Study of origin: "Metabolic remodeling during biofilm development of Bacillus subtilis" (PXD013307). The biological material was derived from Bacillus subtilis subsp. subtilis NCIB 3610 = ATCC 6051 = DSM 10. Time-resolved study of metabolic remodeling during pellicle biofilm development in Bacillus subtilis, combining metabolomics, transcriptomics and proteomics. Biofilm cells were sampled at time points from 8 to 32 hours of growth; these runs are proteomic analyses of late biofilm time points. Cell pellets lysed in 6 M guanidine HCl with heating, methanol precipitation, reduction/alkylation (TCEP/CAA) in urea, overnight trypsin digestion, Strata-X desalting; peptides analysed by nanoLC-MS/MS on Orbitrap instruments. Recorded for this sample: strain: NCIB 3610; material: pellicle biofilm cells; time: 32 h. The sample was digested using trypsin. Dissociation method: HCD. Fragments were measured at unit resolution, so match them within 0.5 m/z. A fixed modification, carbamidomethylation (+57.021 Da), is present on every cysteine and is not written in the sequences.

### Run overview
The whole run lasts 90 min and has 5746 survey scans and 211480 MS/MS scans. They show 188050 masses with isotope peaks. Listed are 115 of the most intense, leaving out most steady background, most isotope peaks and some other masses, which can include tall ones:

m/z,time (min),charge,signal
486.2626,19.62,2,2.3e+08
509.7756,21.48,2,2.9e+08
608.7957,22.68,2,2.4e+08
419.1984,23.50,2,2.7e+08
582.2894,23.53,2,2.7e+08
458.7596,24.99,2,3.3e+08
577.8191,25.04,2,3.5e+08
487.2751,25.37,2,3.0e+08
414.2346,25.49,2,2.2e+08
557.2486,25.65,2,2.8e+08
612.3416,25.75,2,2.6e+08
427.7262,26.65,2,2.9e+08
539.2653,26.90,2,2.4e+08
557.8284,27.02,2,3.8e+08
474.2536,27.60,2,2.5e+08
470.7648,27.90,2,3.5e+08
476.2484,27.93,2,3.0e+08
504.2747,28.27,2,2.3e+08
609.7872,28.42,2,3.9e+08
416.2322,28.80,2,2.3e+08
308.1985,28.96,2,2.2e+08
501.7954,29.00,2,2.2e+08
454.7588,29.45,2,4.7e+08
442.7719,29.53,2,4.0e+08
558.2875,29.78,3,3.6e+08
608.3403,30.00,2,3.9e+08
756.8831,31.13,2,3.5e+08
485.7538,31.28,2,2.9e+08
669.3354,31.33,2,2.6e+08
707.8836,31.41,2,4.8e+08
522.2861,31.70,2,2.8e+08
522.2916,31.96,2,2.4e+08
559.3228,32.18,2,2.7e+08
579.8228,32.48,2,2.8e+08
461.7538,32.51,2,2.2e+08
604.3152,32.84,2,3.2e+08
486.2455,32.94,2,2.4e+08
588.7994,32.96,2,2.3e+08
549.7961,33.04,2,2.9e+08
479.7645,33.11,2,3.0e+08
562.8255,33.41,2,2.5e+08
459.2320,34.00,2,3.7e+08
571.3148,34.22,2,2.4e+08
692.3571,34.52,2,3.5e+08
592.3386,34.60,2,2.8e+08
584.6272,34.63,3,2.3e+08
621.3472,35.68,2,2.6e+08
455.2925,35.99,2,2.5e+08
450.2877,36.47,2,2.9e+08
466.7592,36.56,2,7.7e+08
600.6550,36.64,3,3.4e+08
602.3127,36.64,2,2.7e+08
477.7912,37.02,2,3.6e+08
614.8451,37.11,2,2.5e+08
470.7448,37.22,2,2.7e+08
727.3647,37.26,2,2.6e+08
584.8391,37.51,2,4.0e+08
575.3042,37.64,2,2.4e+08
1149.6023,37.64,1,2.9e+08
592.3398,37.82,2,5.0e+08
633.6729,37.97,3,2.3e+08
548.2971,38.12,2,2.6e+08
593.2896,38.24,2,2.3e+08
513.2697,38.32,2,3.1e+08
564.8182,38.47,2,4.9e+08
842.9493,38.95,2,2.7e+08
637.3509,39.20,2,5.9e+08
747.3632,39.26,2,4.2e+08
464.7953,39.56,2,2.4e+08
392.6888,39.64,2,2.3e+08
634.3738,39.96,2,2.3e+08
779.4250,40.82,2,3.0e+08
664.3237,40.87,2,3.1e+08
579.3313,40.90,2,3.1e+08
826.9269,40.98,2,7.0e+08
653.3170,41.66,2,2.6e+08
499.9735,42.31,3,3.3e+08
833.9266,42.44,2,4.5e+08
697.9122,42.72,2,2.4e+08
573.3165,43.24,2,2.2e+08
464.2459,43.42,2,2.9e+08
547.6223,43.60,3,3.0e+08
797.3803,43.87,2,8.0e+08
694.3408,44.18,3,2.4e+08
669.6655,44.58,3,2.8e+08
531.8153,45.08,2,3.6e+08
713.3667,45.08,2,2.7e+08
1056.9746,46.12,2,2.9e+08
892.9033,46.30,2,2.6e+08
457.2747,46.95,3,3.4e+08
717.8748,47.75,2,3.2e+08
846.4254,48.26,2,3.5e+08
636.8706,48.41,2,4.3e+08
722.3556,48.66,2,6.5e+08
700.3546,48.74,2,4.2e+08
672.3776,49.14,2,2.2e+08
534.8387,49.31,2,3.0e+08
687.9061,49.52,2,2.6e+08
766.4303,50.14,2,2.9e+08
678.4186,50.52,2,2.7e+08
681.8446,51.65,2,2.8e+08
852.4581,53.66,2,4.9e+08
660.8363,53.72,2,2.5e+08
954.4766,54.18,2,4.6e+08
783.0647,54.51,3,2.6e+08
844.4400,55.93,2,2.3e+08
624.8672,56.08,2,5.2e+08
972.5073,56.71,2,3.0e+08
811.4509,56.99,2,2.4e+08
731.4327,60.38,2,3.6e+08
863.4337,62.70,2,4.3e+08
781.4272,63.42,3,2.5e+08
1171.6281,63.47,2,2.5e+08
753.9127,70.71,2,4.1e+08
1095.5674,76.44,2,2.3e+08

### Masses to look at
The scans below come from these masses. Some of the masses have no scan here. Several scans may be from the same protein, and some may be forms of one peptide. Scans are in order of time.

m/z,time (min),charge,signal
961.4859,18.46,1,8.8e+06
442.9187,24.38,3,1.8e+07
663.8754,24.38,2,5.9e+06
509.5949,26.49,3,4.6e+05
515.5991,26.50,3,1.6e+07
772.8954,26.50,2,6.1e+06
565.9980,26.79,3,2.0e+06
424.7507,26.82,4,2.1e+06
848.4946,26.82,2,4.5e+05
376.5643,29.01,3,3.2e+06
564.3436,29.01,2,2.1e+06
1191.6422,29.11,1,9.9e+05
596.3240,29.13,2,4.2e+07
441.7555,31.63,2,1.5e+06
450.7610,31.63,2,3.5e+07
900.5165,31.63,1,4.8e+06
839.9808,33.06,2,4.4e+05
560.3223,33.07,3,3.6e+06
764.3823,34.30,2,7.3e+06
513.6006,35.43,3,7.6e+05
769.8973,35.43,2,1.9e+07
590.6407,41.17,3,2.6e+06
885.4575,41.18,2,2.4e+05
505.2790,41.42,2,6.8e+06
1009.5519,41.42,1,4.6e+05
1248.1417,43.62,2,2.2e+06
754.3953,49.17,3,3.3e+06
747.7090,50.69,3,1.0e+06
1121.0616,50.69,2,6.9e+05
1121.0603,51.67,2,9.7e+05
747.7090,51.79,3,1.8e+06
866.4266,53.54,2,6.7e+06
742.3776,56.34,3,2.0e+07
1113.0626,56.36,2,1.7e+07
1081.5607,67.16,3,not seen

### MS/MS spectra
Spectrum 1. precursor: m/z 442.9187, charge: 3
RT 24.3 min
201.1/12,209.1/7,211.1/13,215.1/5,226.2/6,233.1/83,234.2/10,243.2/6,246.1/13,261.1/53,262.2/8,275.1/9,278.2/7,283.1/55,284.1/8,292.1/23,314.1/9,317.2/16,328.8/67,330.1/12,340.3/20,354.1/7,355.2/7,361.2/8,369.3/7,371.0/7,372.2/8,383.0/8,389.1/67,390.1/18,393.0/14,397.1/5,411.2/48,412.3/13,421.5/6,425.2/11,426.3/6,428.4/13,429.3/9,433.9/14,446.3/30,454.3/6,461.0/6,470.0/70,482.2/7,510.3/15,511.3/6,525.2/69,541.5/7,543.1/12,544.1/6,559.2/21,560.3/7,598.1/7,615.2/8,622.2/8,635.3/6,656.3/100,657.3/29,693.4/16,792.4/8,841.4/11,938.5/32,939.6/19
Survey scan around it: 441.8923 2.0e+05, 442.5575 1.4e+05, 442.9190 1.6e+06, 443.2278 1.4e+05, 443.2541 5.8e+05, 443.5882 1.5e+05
Explained peaks:
| m/z | ion |
|---|---|
| 246.1 | y2 |
| 317.2 | y3 |
| 446.3 | y4 |
| 559.2 | y5 |
| 656.3 | y6 |
| 328.8 | y6++ |
| 393.0 | y7++ |
| 841.4 | y8 |
| 421.5 | y8++ |
| 938.5 | y9 |
| 470.0 | y9++ |
| 615.2 | y11++ |
| 261.1 | b2 |
| 389.1 | b3 |
| 543.1 | b5 |
| 541.5 | b10++ |
| 371.0 | b3-H2O |
| 372.2 | b3-NH3 |
| 233.1 | a2 |
| 361.2 | a3 |
| 390.1 | b3 M+1 |
| 560.3 | y5 M+1 |
| 657.3 | y6 M+1 |
| 939.6 | y9 M+1 |
Match: PYQPGKPIEAVK
Probability correct: 0.99

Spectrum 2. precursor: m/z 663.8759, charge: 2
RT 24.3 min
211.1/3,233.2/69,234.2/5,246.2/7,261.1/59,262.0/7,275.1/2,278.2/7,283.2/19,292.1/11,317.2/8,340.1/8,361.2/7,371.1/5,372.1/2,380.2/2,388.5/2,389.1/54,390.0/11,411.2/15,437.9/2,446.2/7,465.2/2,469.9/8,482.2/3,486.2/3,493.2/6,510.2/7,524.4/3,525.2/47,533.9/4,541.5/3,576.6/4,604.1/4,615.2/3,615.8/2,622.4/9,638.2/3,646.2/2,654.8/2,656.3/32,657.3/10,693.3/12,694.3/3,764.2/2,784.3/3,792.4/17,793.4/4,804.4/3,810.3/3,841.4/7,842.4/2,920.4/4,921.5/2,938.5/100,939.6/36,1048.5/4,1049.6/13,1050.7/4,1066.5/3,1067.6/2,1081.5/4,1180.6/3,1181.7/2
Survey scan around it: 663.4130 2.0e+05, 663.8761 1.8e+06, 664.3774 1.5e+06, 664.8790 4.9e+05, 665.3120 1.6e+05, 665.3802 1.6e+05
Same neutral mass as scan 1, in a different charge state and at about the same time. The peaks in common include scan 1's b3, y2, y3, y4, y6, y8, y9 and y9++.
Explained peaks:
| m/z | ion |
|---|---|
| 246.2 | y2 |
| 317.2 | y3 |
| 446.2 | y4 |
| 656.3 | y6 |
| 841.4 | y8 |
| 938.5 | y9 |
| 469.9 | y9++ |
| 1066.5 | y10 |
| 533.9 | y10++ |
| 261.1 | b2 |
| 389.1 | b3 |
| 486.2 | b4 |
| 1081.5 | b10 |
| 1180.6 | b11 |
| 1048.5 | y10-H2O |
| 1049.6 | y10-NH3 |
| 371.1 | b3-H2O |
| 525.2 | b5-H2O |
| 233.2 | a2 |
| 361.2 | a3 |
| 654.8 | prec-H2O++ |
| 390.0 | b3 M+1 |
| 657.3 | y6 M+1 |
| 842.4 | y8 M+1 |
| 939.6 | y9 M+1 |
| 1050.7 | y10-NH3 M+1 |
| 1067.6 | y10 M+1 |
| 1181.7 | b11 M+1 |
Match: PYQPGKPIEAVK
Probability correct: 0.99

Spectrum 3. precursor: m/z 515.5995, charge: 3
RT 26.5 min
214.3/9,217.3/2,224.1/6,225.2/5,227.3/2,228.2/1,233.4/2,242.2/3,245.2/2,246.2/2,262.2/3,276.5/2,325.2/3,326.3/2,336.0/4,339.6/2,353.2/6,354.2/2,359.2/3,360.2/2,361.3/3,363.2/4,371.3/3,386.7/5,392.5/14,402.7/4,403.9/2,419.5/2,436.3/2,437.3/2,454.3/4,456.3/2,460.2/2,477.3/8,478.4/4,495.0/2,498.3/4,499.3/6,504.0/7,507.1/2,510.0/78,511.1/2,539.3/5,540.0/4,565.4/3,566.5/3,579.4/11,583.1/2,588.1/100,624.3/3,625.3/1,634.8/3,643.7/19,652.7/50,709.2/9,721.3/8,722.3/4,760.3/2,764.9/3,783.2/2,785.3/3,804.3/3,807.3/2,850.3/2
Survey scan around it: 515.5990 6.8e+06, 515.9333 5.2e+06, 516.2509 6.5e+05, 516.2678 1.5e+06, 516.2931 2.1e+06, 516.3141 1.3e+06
Explained peaks:
| m/z | ion |
|---|---|
| 262.2 | y2 |
| 363.2 | y3 |
| 477.3 | y4 |
| 624.3 | y5 |
| 721.3 | y6 |
| 361.3 | y6++ |
| 850.3 | y7 |
| 504.0 | y8++ |
| 588.1 | y10++ |
| 392.5 | y10+++ |
| 652.7 | y11++ |
| 709.2 | y12++ |
| 242.2 | b2 |
| 371.3 | b3 |
| 224.1 | b2-H2O |
| 214.3 | a2 |
| 643.7 | y11-H2O++ or y11-NH3++ |
| 510.0 | prec-H2O+++ |
| 478.4 | y4 M+1 |
| 625.3 | y5 M+1 |
| 722.3 | y6 M+1 |
Match: QIEPAREPFNTSR
Probability correct: 0.99

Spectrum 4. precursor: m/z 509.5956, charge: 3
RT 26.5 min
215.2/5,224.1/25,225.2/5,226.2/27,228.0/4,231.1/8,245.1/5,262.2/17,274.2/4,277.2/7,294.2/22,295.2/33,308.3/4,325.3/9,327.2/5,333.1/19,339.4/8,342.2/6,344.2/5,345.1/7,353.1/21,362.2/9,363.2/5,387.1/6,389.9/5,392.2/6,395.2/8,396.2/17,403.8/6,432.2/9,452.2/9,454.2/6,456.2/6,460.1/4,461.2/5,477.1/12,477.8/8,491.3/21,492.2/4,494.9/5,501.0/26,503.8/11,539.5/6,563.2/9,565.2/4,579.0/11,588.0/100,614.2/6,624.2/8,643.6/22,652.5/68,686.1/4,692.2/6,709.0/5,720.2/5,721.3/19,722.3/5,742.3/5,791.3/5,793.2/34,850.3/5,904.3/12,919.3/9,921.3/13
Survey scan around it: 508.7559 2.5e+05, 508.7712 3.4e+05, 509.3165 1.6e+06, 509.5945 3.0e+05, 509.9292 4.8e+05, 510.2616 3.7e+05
Explained peaks: none
Match: no peptide assigned

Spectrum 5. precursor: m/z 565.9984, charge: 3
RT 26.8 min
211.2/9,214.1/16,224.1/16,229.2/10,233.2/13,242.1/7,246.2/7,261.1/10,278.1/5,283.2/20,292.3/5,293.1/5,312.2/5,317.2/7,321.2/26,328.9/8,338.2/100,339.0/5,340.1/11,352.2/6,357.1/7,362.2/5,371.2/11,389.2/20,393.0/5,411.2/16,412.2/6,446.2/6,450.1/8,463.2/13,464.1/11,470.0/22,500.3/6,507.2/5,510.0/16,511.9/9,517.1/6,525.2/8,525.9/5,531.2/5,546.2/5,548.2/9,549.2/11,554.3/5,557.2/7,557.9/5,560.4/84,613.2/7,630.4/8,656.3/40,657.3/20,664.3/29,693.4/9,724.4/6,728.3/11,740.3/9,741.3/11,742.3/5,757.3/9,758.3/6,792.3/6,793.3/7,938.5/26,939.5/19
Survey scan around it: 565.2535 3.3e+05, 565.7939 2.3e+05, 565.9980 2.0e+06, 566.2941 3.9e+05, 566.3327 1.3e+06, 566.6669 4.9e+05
Relative to scan 2, the neutral mass is about 369.24 Da heavier. Recurring here: scan 2's y2, y3, y4, y6, y9 and y9++. Shifted by that mass: scan 2's b2 to 630.4 (b5 here).
Explained peaks:
| m/z | ion |
|---|---|
| 246.2 | y2 |
| 317.2 | y3 |
| 446.2 | y4 |
| 656.3 | y6 |
| 393.0 | y7++ |
| 938.5 | y9 |
| 470.0 | y9++ |
| 664.3 | y12++ |
| 728.3 | y13++ |
| 242.1 | b2 |
| 630.4 | b5 |
| 229.2 | y2-NH3 |
| 352.2 | b3-H2O |
| 740.3 | b6-H2O |
| 214.1 | a2 |
| 224.1 | b2-H2O or y4++ |
| 657.3 | y6 M+1 |
| 939.5 | y9 M+1 |
Match: QLKPYQPGKPIEAVK
Probability correct: 0.99

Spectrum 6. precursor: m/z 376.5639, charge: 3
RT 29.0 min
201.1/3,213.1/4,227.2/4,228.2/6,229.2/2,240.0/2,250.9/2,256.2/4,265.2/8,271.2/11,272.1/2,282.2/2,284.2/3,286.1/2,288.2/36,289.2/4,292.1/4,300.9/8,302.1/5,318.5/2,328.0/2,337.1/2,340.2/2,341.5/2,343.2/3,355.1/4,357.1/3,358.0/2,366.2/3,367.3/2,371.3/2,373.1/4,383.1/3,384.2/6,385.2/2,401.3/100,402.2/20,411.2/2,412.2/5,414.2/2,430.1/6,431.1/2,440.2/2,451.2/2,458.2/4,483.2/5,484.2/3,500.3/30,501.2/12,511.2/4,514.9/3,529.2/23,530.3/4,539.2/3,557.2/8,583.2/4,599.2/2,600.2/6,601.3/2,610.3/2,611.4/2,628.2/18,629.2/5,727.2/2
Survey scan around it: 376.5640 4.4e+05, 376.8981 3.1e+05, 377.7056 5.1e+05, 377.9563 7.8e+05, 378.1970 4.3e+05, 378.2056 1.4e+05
Explained peaks:
| m/z | ion |
|---|---|
| 288.2 | y2 |
| 401.3 | y3 |
| 500.3 | y4 |
| 228.2 | b2 |
| 357.1 | b3 |
| 529.2 | b5 |
| 628.2 | b6 |
| 727.2 | b7 |
| 271.2 | y2-NH3 |
| 402.2 | y3 M+1 |
| 501.2 | y4 M+1 |
| 530.3 | b5 M+1 |
| 629.2 | b6 M+1 |
Match: VKEGDVVIIR
Probability correct: 0.99

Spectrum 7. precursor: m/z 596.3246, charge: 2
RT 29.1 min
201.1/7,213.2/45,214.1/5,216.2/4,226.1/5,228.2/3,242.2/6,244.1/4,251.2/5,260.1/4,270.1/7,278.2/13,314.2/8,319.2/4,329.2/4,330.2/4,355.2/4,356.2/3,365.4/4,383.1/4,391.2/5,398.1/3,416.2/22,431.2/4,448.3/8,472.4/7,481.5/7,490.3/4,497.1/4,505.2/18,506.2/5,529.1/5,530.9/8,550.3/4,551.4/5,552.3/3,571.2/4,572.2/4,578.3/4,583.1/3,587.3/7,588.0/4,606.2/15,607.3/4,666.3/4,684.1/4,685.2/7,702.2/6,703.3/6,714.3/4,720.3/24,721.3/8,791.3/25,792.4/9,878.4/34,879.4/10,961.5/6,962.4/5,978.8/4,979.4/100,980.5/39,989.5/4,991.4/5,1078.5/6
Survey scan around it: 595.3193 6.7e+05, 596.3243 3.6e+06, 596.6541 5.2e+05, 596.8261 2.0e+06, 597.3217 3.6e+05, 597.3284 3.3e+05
Explained peaks:
| m/z | ion |
|---|---|
| 278.2 | y2 |
| 391.2 | y3 |
| 448.3 | y4 |
| 505.2 | y5 |
| 606.2 | y6 |
| 720.3 | y7 |
| 791.3 | y8 |
| 878.4 | y9 |
| 979.4 | y10 |
| 1078.5 | y11 |
| 213.2 | b2 |
| 314.2 | b3 |
| 260.1 | y2-H2O |
| 961.5 | y10-H2O |
| 383.1 | b4-H2O |
| 506.2 | y5 M+1 |
| 607.3 | y6 M+1 |
| 721.3 | y7 M+1 |
| 792.4 | y8 M+1 |
| 879.4 | y9 M+1 |
| 980.5 | y10 M+1 |
Match: LVTSANTGGIMK
Probability correct: 0.99

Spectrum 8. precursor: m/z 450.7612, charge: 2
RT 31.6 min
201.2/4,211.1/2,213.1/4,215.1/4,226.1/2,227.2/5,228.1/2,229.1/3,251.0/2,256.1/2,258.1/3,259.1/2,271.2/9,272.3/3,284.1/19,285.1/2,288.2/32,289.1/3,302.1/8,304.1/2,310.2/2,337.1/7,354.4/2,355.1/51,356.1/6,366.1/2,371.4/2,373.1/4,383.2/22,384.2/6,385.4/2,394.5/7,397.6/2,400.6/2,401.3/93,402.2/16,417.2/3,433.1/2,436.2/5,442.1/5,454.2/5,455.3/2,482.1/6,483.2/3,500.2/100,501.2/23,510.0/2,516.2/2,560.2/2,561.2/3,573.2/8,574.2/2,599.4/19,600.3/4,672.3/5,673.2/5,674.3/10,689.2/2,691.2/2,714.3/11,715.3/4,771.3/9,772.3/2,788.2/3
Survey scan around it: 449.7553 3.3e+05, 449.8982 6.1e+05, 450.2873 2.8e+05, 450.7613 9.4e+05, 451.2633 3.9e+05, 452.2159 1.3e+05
Against scan 6, the neutral mass is about 227.16 Da lighter. The peaks in common include scan 6's y2 and y3. Shifted by that mass: that scan's b5 to 302.1 (b3 here).
Explained peaks:
| m/z | ion |
|---|---|
| 288.2 | y2 |
| 401.3 | y3 |
| 599.4 | y5 |
| 714.3 | y6 |
| 771.3 | y7 |
| 302.1 | b3 |
| 271.2 | y2-NH3 |
| 284.1 | b3-H2O |
| 482.1 | b5-H2O |
| 383.2 | b4-H2O or y3-H2O |
| 500.2 | y4 or b5 |
| 402.2 | y3 M+1 |
| 600.3 | y5 M+1 |
| 715.3 | y6 M+1 |
| 772.3 | y7 M+1 |
Match: EGDVVIIR
Probability correct: 0.99

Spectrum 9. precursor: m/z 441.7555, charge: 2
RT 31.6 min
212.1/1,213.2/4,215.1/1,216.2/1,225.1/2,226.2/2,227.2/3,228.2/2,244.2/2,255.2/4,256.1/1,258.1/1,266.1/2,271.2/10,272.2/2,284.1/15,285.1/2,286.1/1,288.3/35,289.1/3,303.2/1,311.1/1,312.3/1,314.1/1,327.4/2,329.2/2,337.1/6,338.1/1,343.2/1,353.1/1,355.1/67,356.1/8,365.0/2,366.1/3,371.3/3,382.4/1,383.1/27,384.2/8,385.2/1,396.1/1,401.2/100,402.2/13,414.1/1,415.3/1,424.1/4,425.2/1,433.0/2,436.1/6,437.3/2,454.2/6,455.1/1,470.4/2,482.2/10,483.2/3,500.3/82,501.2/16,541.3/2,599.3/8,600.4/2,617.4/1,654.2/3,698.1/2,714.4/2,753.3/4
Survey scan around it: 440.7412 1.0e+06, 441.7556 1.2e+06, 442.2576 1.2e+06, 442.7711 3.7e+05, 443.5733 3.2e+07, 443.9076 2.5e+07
Explained peaks:
| m/z | ion |
|---|---|
| 288.3 | y2 |
| 401.2 | y3 |
| 500.3 | y4 |
| 599.3 | y5 |
| 284.1 | b3 |
| 383.1 | b4 |
| 482.2 | b5 |
| 271.2 | y2-NH3 |
| 753.3 | y7-H2O |
| 355.1 | a4 |
| 454.2 | a5 |
| 402.2 | y3 M+1 |
| 483.2 | b5 M+1 |
| 501.2 | y4 M+1 |
| 600.4 | y5 M+1 |
Match: E[Dehydrated]GDVVIIR
Probability correct: 0.50
Alternatives: EGD[Dehydrated]VVIIR (0.35)
Too few site-determining ions to place the modification firmly.

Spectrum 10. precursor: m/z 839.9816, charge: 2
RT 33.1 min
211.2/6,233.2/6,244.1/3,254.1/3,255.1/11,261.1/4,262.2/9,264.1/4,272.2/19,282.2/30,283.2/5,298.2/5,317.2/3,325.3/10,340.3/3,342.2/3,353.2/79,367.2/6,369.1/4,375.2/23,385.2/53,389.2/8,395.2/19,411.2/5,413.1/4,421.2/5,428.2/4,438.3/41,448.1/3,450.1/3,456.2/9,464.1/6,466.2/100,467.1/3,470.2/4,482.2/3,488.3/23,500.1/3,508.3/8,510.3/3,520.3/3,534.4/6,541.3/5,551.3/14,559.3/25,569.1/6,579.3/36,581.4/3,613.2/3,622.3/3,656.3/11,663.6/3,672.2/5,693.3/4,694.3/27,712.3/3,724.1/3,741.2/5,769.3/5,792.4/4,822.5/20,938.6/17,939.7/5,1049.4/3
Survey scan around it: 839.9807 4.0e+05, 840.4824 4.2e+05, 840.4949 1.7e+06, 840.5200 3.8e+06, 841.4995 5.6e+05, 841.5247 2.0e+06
Against scan 5, this peptide measures about 17.02 Da lighter. The peaks in common include scan 5's y3, y6 and y9. Shifted by that mass: that scan's b5 to 613.2.
Explained peaks:
| m/z | ion |
|---|---|
| 317.2 | y3 |
| 559.3 | y5 |
| 656.3 | y6 |
| 938.6 | y9 |
| 353.2 | b3 |
| 450.1 | b4 |
| 613.2 | b5 |
| 741.2 | b6 |
| 428.2 | y4-H2O |
| 541.3 | y5-H2O |
| 325.3 | a3 |
| 939.7 | y9 M+1 |
Match: [Gln->pyro-Glu]-QLKPYQPGKPIEAVK
Probability correct: 0.98

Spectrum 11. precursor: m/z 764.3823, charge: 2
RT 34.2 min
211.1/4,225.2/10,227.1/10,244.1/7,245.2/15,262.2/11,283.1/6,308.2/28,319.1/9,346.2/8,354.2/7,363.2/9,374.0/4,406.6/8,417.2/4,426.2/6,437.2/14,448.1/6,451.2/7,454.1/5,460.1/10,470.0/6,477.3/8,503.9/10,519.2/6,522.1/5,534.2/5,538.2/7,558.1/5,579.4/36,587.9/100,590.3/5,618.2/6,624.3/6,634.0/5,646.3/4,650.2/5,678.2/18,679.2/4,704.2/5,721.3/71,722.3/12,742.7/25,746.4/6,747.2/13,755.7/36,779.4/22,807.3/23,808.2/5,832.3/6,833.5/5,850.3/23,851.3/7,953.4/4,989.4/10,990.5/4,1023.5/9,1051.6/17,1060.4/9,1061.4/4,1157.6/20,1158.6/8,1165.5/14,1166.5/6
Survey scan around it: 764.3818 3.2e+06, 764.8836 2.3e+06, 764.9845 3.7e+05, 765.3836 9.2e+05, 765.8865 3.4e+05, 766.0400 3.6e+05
Compared with scan 3, this peptide measures about 17.03 Da lighter. Recurring here: that scan's y2, y3, y4, y5, y6, y7, y8++ and y10++. Shifted by that mass: scan 3's b2 to 225.2, b3 to 354.2.
Explained peaks:
| m/z | ion |
|---|---|
| 262.2 | y2 |
| 363.2 | y3 |
| 477.3 | y4 |
| 624.3 | y5 |
| 721.3 | y6 |
| 850.3 | y7 |
| 503.9 | y8++ |
| 587.9 | y10++ |
| 225.2 | b2 |
| 354.2 | b3 |
| 451.2 | b4 |
| 522.1 | b5 |
| 678.2 | b6 |
| 807.3 | b7 |
| 1051.6 | b9 |
| 1165.5 | b10 |
| 244.1 | y2-H2O |
| 245.2 | y2-NH3 |
| 346.2 | y3-NH3 |
| 460.1 | y4-NH3 |
| 704.2 | y6-NH3 |
| 832.3 | y7-H2O |
| 989.4 | y8-NH3 |
| 1060.4 | y9-NH3 |
| 1157.6 | y10-NH3 |
| 779.4 | a7 |
| 1023.5 | a9 |
| 755.7 | prec-H2O++ |
| 679.2 | b6 M+1 |
| 722.3 | y6 M+1 |
| 808.2 | b7 M+1 |
| 851.3 | y7 M+1 |
| 990.5 | y8-NH3 M+1 |
| 1061.4 | y9-NH3 M+1 |
| 1158.6 | y10-NH3 M+1 |
| 1166.5 | b10 M+1 |
Match: [Gln->pyro-Glu]-QIEPAREPFNTSR
Probability correct: 0.99

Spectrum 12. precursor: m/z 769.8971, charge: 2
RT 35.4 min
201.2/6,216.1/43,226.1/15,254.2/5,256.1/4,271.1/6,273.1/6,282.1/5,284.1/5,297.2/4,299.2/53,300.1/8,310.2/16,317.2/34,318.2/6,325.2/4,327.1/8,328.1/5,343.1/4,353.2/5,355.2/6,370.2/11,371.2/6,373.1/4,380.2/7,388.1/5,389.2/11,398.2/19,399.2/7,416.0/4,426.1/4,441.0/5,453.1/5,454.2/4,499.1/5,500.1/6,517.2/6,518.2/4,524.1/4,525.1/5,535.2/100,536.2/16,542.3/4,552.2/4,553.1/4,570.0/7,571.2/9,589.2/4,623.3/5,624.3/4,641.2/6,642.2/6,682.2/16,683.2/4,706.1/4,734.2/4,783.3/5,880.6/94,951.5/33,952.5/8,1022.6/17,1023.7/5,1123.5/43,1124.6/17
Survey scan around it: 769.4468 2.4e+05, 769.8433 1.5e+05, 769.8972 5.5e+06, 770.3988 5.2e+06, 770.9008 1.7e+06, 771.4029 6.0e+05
Explained peaks:
| m/z | ion |
|---|---|
| 310.2 | y2 |
| 535.2 | y4 |
| 682.2 | y5 |
| 783.3 | y6 |
| 880.6 | y7 |
| 951.5 | y8 |
| 1022.6 | y9 |
| 1123.5 | y10 |
| 216.1 | b2 |
| 317.2 | b3 |
| 299.2 | b3-H2O |
| 398.2 | b4-H2O |
| 499.1 | b5-H2O |
| 500.1 | b5-NH3 |
| 571.2 | b6-NH3 |
| 641.2 | b7-H2O |
| 388.1 | a4 |
| 536.2 | y4 M+1 |
| 683.2 | y5 M+1 |
| 952.5 | y8 M+1 |
| 1023.7 | y9 M+1 |
| 1124.6 | y10 M+1 |
Match: TNTVTAAPTFPQYK
Probability correct: 0.99

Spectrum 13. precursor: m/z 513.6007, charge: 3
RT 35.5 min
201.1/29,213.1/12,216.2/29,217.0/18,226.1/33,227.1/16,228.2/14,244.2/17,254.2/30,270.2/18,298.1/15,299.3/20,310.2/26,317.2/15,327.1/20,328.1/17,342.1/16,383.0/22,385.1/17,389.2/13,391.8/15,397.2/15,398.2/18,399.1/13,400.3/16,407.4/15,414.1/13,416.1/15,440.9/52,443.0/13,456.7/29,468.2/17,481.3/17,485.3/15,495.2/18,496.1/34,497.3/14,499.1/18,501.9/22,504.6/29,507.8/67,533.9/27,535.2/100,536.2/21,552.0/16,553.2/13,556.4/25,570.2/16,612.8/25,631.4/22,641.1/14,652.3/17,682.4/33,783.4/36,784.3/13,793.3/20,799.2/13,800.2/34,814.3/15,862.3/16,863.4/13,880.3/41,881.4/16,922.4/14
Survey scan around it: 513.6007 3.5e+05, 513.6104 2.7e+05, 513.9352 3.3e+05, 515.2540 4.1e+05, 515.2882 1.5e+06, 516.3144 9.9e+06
The same neutral mass as scan 12, at another charge and at about the same time. Recurring here: that scan's b2, b3, y2, y4, y5, y6 and y7.
Explained peaks:
| m/z | ion |
|---|---|
| 310.2 | y2 |
| 535.2 | y4 |
| 682.4 | y5 |
| 783.4 | y6 |
| 880.3 | y7 |
| 440.9 | y7++ |
| 216.2 | b2 |
| 317.2 | b3 |
| 416.1 | b4 |
| 398.2 | b4-H2O |
| 570.2 | b6-H2O |
| 507.8 | prec-H2O+++ |
| 536.2 | y4 M+1 |
| 784.3 | y6 M+1 |
| 881.4 | y7 M+1 |
Match: TNTVTAAPTFPQYK
Probability correct: 0.99

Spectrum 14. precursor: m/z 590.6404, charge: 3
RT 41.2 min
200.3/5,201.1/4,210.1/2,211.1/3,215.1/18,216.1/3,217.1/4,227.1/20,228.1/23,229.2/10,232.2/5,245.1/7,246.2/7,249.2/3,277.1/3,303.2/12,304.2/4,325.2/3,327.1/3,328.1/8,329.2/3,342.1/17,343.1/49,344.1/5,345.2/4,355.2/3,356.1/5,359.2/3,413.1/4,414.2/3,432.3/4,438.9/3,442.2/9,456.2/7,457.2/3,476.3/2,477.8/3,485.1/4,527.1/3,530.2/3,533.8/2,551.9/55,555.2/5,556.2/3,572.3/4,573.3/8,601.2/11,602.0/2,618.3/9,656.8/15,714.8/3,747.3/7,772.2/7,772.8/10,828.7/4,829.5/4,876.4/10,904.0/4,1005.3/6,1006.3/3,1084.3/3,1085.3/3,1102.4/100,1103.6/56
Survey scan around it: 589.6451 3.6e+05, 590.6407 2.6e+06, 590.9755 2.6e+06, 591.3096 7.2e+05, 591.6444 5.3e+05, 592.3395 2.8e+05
Explained peaks:
| m/z | ion |
|---|---|
| 303.2 | y2 |
| 432.3 | y3 |
| 618.3 | y4 |
| 747.3 | y5 |
| 876.4 | y6 |
| 1102.4 | y8 |
| 551.9 | y8++ |
| 714.8 | y11++ |
| 772.8 | y12++ |
| 227.1 | b2 |
| 342.1 | b3 |
| 601.2 | y9++ or y4-NH3 |
| 656.8 | y10-NH3++ or y10-H2O++ |
| 1103.6 | y8 M+1 |
Match: ILDVQVPEEEWEKR
Probability correct: 0.99

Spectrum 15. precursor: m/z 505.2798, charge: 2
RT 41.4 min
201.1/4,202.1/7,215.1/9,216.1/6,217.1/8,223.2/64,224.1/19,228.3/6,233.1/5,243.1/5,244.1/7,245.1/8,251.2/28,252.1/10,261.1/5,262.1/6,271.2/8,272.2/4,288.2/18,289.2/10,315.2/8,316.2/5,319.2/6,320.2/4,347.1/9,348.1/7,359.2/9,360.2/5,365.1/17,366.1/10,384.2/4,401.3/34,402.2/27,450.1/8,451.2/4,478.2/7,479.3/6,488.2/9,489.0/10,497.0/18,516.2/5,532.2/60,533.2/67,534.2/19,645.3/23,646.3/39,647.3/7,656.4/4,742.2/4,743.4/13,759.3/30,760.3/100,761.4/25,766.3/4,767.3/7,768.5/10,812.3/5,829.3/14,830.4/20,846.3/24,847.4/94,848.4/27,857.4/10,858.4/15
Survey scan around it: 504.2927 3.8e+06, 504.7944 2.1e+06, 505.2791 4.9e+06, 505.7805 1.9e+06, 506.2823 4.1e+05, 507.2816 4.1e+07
Explained peaks:
| m/z | ion |
|---|---|
| 288.2 | y2 |
| 401.3 | y3 |
| 532.2 | y4 |
| 645.3 | y5 |
| 759.3 | y6 |
| 846.3 | y7 |
| 251.2 | b2 |
| 365.1 | b3 |
| 478.2 | b4 |
| 384.2 | y3-NH3 |
| 829.3 | y7-NH3 |
| 233.1 | b2-H2O |
| 347.1 | b3-H2O |
| 223.2 | a2 |
Match: YSNLMILR
Probability correct: 0.99

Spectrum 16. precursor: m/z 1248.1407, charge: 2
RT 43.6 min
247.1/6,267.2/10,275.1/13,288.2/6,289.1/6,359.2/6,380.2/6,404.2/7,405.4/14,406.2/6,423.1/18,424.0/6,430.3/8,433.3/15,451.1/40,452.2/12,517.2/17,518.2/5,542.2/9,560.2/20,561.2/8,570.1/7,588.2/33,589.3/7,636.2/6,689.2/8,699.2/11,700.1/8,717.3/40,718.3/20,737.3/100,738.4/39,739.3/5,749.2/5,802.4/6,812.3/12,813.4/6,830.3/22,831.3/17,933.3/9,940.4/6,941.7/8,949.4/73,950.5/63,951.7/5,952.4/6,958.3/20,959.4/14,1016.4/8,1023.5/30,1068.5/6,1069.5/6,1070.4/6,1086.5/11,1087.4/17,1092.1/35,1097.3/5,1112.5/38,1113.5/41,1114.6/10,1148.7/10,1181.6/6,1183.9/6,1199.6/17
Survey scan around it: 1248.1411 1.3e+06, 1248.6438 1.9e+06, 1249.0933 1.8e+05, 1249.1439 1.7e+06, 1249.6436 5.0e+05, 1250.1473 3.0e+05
Explained peaks:
| m/z | ion |
|---|---|
| 288.2 | y2 |
| 359.2 | y3 |
| 430.3 | y4 |
| 517.2 | y5 |
| 737.3 | y7 |
| 949.4 | y9 |
| 1112.5 | y10 |
| 1023.5 | y18++ |
| 451.1 | b4 |
| 588.2 | b5 |
| 717.3 | b6 |
| 830.3 | b7 |
| 958.3 | b8 |
| 1086.5 | b9 |
| 1199.6 | b10 |
| 433.3 | b4-H2O |
| 570.1 | b5-H2O |
| 699.2 | b6-H2O |
| 812.3 | b7-H2O |
| 940.4 | b8-H2O |
| 1068.5 | b9-H2O |
| 1069.5 | b9-NH3 |
| 1181.6 | b10-H2O |
| 423.1 | a4 |
| 560.2 | a5 |
| 689.2 | a6 |
| 802.4 | a7 |
| 452.2 | b4 M+1 |
| 518.2 | y5 M+1 |
| 589.3 | b5 M+1 |
| 718.3 | b6 M+1 |
| 738.4 | y7 M+1 |
| 813.4 | b7-H2O M+1 |
| 959.4 | b8 M+1 |
Match: EALHHEIQQLALYPDGYSAALR
Probability correct: 0.50
Alternatives: EAIHHEIQQLALYPDGYSAALR (0.50)
Leucine and isoleucine cannot be told apart here.

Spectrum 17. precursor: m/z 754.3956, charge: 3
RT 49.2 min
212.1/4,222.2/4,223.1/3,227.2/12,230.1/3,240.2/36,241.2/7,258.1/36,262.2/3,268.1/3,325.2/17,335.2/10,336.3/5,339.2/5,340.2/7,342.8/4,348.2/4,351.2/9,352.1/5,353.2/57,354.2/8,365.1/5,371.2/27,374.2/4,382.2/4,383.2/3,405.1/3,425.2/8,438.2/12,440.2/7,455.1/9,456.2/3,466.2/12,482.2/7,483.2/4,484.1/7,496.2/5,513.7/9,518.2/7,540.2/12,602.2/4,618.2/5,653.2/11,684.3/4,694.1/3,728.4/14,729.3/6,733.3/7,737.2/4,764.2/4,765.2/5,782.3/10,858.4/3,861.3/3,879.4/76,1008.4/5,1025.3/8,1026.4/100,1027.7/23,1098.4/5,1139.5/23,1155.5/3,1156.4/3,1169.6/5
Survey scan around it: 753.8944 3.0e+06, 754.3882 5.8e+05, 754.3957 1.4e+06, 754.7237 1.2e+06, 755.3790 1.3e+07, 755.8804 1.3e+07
Explained peaks: none
Match: unidentified

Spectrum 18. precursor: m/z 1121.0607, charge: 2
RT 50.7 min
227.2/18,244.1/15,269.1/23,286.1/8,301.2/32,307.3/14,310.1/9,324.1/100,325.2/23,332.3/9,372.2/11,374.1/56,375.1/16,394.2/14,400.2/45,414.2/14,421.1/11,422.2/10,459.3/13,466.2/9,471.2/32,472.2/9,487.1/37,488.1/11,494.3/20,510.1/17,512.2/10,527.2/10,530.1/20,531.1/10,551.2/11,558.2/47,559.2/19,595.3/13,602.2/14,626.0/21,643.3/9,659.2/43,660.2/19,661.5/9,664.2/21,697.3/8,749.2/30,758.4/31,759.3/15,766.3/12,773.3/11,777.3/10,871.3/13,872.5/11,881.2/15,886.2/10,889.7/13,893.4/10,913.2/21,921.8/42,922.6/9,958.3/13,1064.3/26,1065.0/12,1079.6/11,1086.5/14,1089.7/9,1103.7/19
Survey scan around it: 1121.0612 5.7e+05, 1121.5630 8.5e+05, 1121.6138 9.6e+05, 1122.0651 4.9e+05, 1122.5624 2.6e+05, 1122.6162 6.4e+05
Explained peaks:
| m/z | ion |
|---|---|
| 244.1 | y2 |
| 301.2 | y3 |
| 414.2 | y4 |
| 471.2 | y5 |
| 602.2 | y6 |
| 659.2 | y7 |
| 758.4 | y8 |
| 1086.5 | y11 |
| 921.8 | y18++ |
| 269.1 | b4 |
| 400.2 | b5 |
| 773.3 | b8 |
| 886.2 | b9 |
| 372.2 | a5 |
| 472.2 | y5 M+1 |
| 660.2 | y7 M+1 |
| 759.3 | y8 M+1 |
Match: GGPGMPEM[Oxidation]LAPTSQIVGMGLGPK
Probability correct: 0.99

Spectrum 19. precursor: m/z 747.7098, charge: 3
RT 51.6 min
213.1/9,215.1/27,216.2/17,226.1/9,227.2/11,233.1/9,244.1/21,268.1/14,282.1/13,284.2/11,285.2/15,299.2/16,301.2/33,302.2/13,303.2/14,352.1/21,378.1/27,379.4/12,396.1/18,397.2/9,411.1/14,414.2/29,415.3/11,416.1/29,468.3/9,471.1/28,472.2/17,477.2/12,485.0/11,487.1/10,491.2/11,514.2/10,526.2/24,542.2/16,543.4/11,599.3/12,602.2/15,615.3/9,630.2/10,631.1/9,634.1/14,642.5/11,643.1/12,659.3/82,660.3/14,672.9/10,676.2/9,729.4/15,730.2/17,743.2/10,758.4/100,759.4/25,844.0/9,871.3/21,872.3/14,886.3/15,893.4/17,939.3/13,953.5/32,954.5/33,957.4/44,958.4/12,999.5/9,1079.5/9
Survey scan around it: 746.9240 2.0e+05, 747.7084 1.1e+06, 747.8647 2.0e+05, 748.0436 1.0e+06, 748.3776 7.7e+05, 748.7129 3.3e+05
The same neutral mass as scan 18, at another charge. A modification may sit on another residue here, which would move the fragments between the two sites. Recurring here: that scan's y2, y3, y4, y5, y6, y7 and y8.
Explained peaks:
| m/z | ion |
|---|---|
| 244.1 | y2 |
| 301.2 | y3 |
| 414.2 | y4 |
| 471.1 | y5 |
| 602.2 | y6 |
| 659.3 | y7 |
| 758.4 | y8 |
| 999.5 | y10 |
| 643.1 | y13++ |
| 416.1 | b5 |
| 957.4 | b10 |
| 226.1 | y2-H2O |
| 284.2 | y3-NH3 |
| 415.3 | y4 M+1 |
| 660.3 | y7 M+1 |
| 759.4 | y8 M+1 |
| 958.4 | b10 M+1 |
Match: GGPGM[Oxidation]PEMLAPTSQIVGMGLGPK
Probability correct: 0.75
Alternatives: GGPGMPEM[Oxidation]LAPTSQIVGMGLGPK (0.25)
Too few site-determining ions to place the modification firmly.

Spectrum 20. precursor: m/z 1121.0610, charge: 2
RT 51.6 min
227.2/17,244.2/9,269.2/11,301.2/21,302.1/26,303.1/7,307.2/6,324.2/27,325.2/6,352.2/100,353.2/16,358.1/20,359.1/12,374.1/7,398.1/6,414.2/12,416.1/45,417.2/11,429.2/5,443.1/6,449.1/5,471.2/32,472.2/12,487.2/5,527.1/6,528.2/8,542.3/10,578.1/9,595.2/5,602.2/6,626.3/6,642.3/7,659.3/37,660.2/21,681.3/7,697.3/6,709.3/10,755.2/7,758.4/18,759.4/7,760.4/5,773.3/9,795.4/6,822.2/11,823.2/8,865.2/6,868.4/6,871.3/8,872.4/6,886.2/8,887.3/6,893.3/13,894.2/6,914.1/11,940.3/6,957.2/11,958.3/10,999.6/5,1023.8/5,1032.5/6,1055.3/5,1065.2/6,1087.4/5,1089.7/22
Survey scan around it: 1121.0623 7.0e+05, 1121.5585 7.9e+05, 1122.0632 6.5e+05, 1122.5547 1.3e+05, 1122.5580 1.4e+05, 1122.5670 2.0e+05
Same precursor as scan 18. A modification may sit on another residue here, which would move the fragments between the two sites. Shared peaks include that scan's b9, y2, y3, y4, y5, y6, y7 and y8.
Explained peaks:
| m/z | ion |
|---|---|
| 244.2 | y2 |
| 301.2 | y3 |
| 414.2 | y4 |
| 471.2 | y5 |
| 602.2 | y6 |
| 659.3 | y7 |
| 758.4 | y8 |
| 871.3 | y9 |
| 999.6 | y10 |
| 269.2 | b4 |
| 416.1 | b5 |
| 773.3 | b8 |
| 886.2 | b9 |
| 957.2 | b10 |
| 398.1 | b5-H2O |
| 755.2 | b8-H2O |
| 868.4 | b9-H2O |
| 417.2 | b5 M+1 |
| 472.2 | y5 M+1 |
| 660.2 | y7 M+1 |
| 759.4 | y8 M+1 |
| 872.4 | y9 M+1 |
Match: GGPGM[Oxidation]PEMLAPTSQIVGMGLGPK
Probability correct: 0.95

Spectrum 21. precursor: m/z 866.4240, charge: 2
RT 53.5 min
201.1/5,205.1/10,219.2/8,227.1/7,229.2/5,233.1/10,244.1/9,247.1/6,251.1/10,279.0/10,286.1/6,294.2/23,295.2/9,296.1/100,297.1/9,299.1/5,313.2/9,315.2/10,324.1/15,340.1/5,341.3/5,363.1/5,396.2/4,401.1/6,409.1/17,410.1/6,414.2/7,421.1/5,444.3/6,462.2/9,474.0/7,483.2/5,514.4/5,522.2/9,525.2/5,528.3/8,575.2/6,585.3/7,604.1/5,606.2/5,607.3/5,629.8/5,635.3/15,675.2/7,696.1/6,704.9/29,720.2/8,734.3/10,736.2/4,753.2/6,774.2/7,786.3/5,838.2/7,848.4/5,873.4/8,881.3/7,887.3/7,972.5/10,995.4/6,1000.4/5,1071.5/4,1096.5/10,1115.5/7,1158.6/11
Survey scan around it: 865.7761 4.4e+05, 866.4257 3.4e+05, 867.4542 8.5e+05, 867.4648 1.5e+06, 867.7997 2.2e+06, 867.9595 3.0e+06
Explained peaks:
| m/z | ion |
|---|---|
| 294.2 | y2 |
| 409.1 | y3 |
| 522.2 | y4 |
| 635.3 | y5 |
| 734.3 | y6 |
| 995.4 | y8 |
| 1096.5 | y9 |
| 704.9 | y12++ |
| 324.1 | b2 |
| 421.1 | b3 |
| 720.2 | b6-NH3 |
| 296.1 | a2 |
| 410.1 | y3 M+1 |
Match: CYPSQTNFVLIDFK
Probability correct: 0.99

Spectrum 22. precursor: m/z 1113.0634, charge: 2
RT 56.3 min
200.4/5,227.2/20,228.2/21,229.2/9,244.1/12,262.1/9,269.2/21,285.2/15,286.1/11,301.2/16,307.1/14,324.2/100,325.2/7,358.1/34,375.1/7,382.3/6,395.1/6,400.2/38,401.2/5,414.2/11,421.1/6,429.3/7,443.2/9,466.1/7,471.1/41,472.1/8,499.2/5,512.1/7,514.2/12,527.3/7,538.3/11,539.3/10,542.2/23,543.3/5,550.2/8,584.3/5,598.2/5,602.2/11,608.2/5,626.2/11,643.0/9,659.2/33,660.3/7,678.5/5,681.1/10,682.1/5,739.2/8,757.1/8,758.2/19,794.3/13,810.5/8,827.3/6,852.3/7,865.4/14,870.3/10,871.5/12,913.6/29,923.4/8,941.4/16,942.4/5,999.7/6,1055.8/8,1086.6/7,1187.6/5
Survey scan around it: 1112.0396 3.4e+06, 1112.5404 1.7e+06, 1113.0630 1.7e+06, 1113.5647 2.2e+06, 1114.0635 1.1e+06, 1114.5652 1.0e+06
Compared with scan 18, the neutral mass is about 15.99 Da lighter. Shared peaks include scan 18's y2, y3, y4, y5, y6, y7, y8 and y11. Moved by the same mass, divided by the ion's charge: scan 18's b8 to 757.1, b9 to 870.3, y18++ to 913.6.
Explained peaks:
| m/z | ion |
|---|---|
| 244.1 | y2 |
| 301.2 | y3 |
| 414.2 | y4 |
| 471.1 | y5 |
| 602.2 | y6 |
| 659.2 | y7 |
| 758.2 | y8 |
| 871.5 | y9 |
| 1086.6 | y11 |
| 1187.6 | y12 |
| 643.0 | y13++ |
| 678.5 | y14++ |
| 865.4 | y17++ |
| 913.6 | y18++ |
| 269.2 | b4 |
| 400.2 | b5 |
| 626.2 | b7 |
| 757.1 | b8 |
| 870.3 | b9 |
| 941.4 | b10 |
| 584.3 | y6-H2O |
| 608.2 | b7-H2O |
| 739.2 | b8-H2O |
| 852.3 | b9-H2O |
| 923.4 | b10-H2O |
| 598.2 | a7 |
| 401.2 | b5 M+1 |
| 472.1 | y5 M+1 |
| 660.3 | y7 M+1 |
| 942.4 | b10 M+1 |
Match: GGPGMPEMLAPTSQIVGMGLGPK
Probability correct: 0.99

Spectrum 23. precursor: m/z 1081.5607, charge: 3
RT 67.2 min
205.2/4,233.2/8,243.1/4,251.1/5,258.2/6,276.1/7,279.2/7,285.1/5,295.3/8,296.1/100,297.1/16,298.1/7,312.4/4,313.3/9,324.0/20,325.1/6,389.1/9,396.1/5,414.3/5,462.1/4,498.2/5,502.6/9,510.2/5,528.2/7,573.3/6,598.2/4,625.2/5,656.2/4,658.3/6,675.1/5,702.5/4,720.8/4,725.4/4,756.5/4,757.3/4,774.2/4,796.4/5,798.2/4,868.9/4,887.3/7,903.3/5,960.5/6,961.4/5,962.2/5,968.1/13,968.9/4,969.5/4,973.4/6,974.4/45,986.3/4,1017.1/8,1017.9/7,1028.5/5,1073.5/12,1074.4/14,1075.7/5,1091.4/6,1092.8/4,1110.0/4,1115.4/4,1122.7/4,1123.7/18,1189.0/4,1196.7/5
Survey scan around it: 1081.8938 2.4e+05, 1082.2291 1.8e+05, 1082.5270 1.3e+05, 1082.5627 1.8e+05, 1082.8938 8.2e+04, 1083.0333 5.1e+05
Explained peaks:
| m/z | ion |
|---|---|
| 276.1 | y2 |
| 389.1 | y3 |
| 502.6 | y4 |
| 573.3 | y5 |
| 960.5 | y16++ |
| 1017.1 | y17++ |
| 1196.7 | y20++ |
| 324.0 | b2 |
| 296.1 | a2 |
| 1073.5 | y18++ or y9-NH3 |
Match: CYPSQTNFVLIDFKRPADELFQALLEK
Probability correct: 0.90

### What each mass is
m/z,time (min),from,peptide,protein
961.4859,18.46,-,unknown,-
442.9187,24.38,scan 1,PYQPGKPIEAVK,hisC
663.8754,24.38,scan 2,PYQPGKPIEAVK,hisC
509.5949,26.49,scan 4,unknown,-
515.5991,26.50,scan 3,QIEPAREPFNTSR,hisC
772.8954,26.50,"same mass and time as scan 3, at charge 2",QIEPAREPFNTSR,hisC
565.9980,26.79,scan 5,QLKPYQPGKPIEAVK,hisC
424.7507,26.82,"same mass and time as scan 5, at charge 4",QLKPYQPGKPIEAVK,hisC
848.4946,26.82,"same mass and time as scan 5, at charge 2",QLKPYQPGKPIEAVK,hisC
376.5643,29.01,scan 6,VKEGDVVIIR,ilvD
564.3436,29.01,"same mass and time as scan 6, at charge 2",VKEGDVVIIR,ilvD
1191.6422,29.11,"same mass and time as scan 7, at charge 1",LVTSANTGGIMK,ilvD
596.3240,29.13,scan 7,LVTSANTGGIMK,ilvD
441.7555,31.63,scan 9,E[Dehydrated]GDVVIIR (site uncertain),ilvD
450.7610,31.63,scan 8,EGDVVIIR,ilvD
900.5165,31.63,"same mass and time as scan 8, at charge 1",EGDVVIIR,ilvD
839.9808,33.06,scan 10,[Gln->pyro-Glu]-QLKPYQPGKPIEAVK,hisC
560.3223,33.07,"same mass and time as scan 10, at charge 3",[Gln->pyro-Glu]-QLKPYQPGKPIEAVK,hisC
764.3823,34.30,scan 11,[Gln->pyro-Glu]-QIEPAREPFNTSR,hisC
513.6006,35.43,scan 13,TNTVTAAPTFPQYK,hisC
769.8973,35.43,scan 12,TNTVTAAPTFPQYK,hisC
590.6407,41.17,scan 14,ILDVQVPEEEWEKR,ilvD
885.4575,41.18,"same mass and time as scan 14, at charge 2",ILDVQVPEEEWEKR,ilvD
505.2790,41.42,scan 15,YSNLMILR,hisC
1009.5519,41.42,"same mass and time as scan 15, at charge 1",YSNLMILR,hisC
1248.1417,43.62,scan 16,EALHHEIQQLALYPDGYSAALR (I or L uncertain),hisC
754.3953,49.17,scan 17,unknown,-
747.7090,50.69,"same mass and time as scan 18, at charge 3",GGPGMPEM[Oxidation]LAPTSQIVGMGLGPK,ilvD
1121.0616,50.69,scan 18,GGPGMPEM[Oxidation]LAPTSQIVGMGLGPK,ilvD
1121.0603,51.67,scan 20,GGPGM[Oxidation]PEMLAPTSQIVGMGLGPK,ilvD
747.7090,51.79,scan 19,GGPGM[Oxidation]PEMLAPTSQIVGMGLGPK (site uncertain),ilvD
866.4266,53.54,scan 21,CYPSQTNFVLIDFK,hisC
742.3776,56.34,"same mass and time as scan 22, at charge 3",GGPGMPEMLAPTSQIVGMGLGPK,ilvD
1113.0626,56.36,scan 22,GGPGMPEMLAPTSQIVGMGLGPK,ilvD
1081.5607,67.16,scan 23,CYPSQTNFVLIDFKRPADELFQALLEK,hisC

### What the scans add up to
- Scans 1, 2, 3, 5, 10, 11, 12, 13, 15, 16, 21 and 23: 8 peptides of Histidinol-phosphate aminotransferase (hisC, P17731). These scans cover residues 9-23, 49-70, 106-119, 212-219, 244-256 and 297-323 of its 360 residues.
- Scans 6, 7, 8, 9, 14, 18, 19, 20 and 22: 5 peptides of Dihydroxy-acid dehydratase (ilvD, P51785). These scans cover residues 426-435, 441-463, 511-524 and 546-557 of its 558 residues.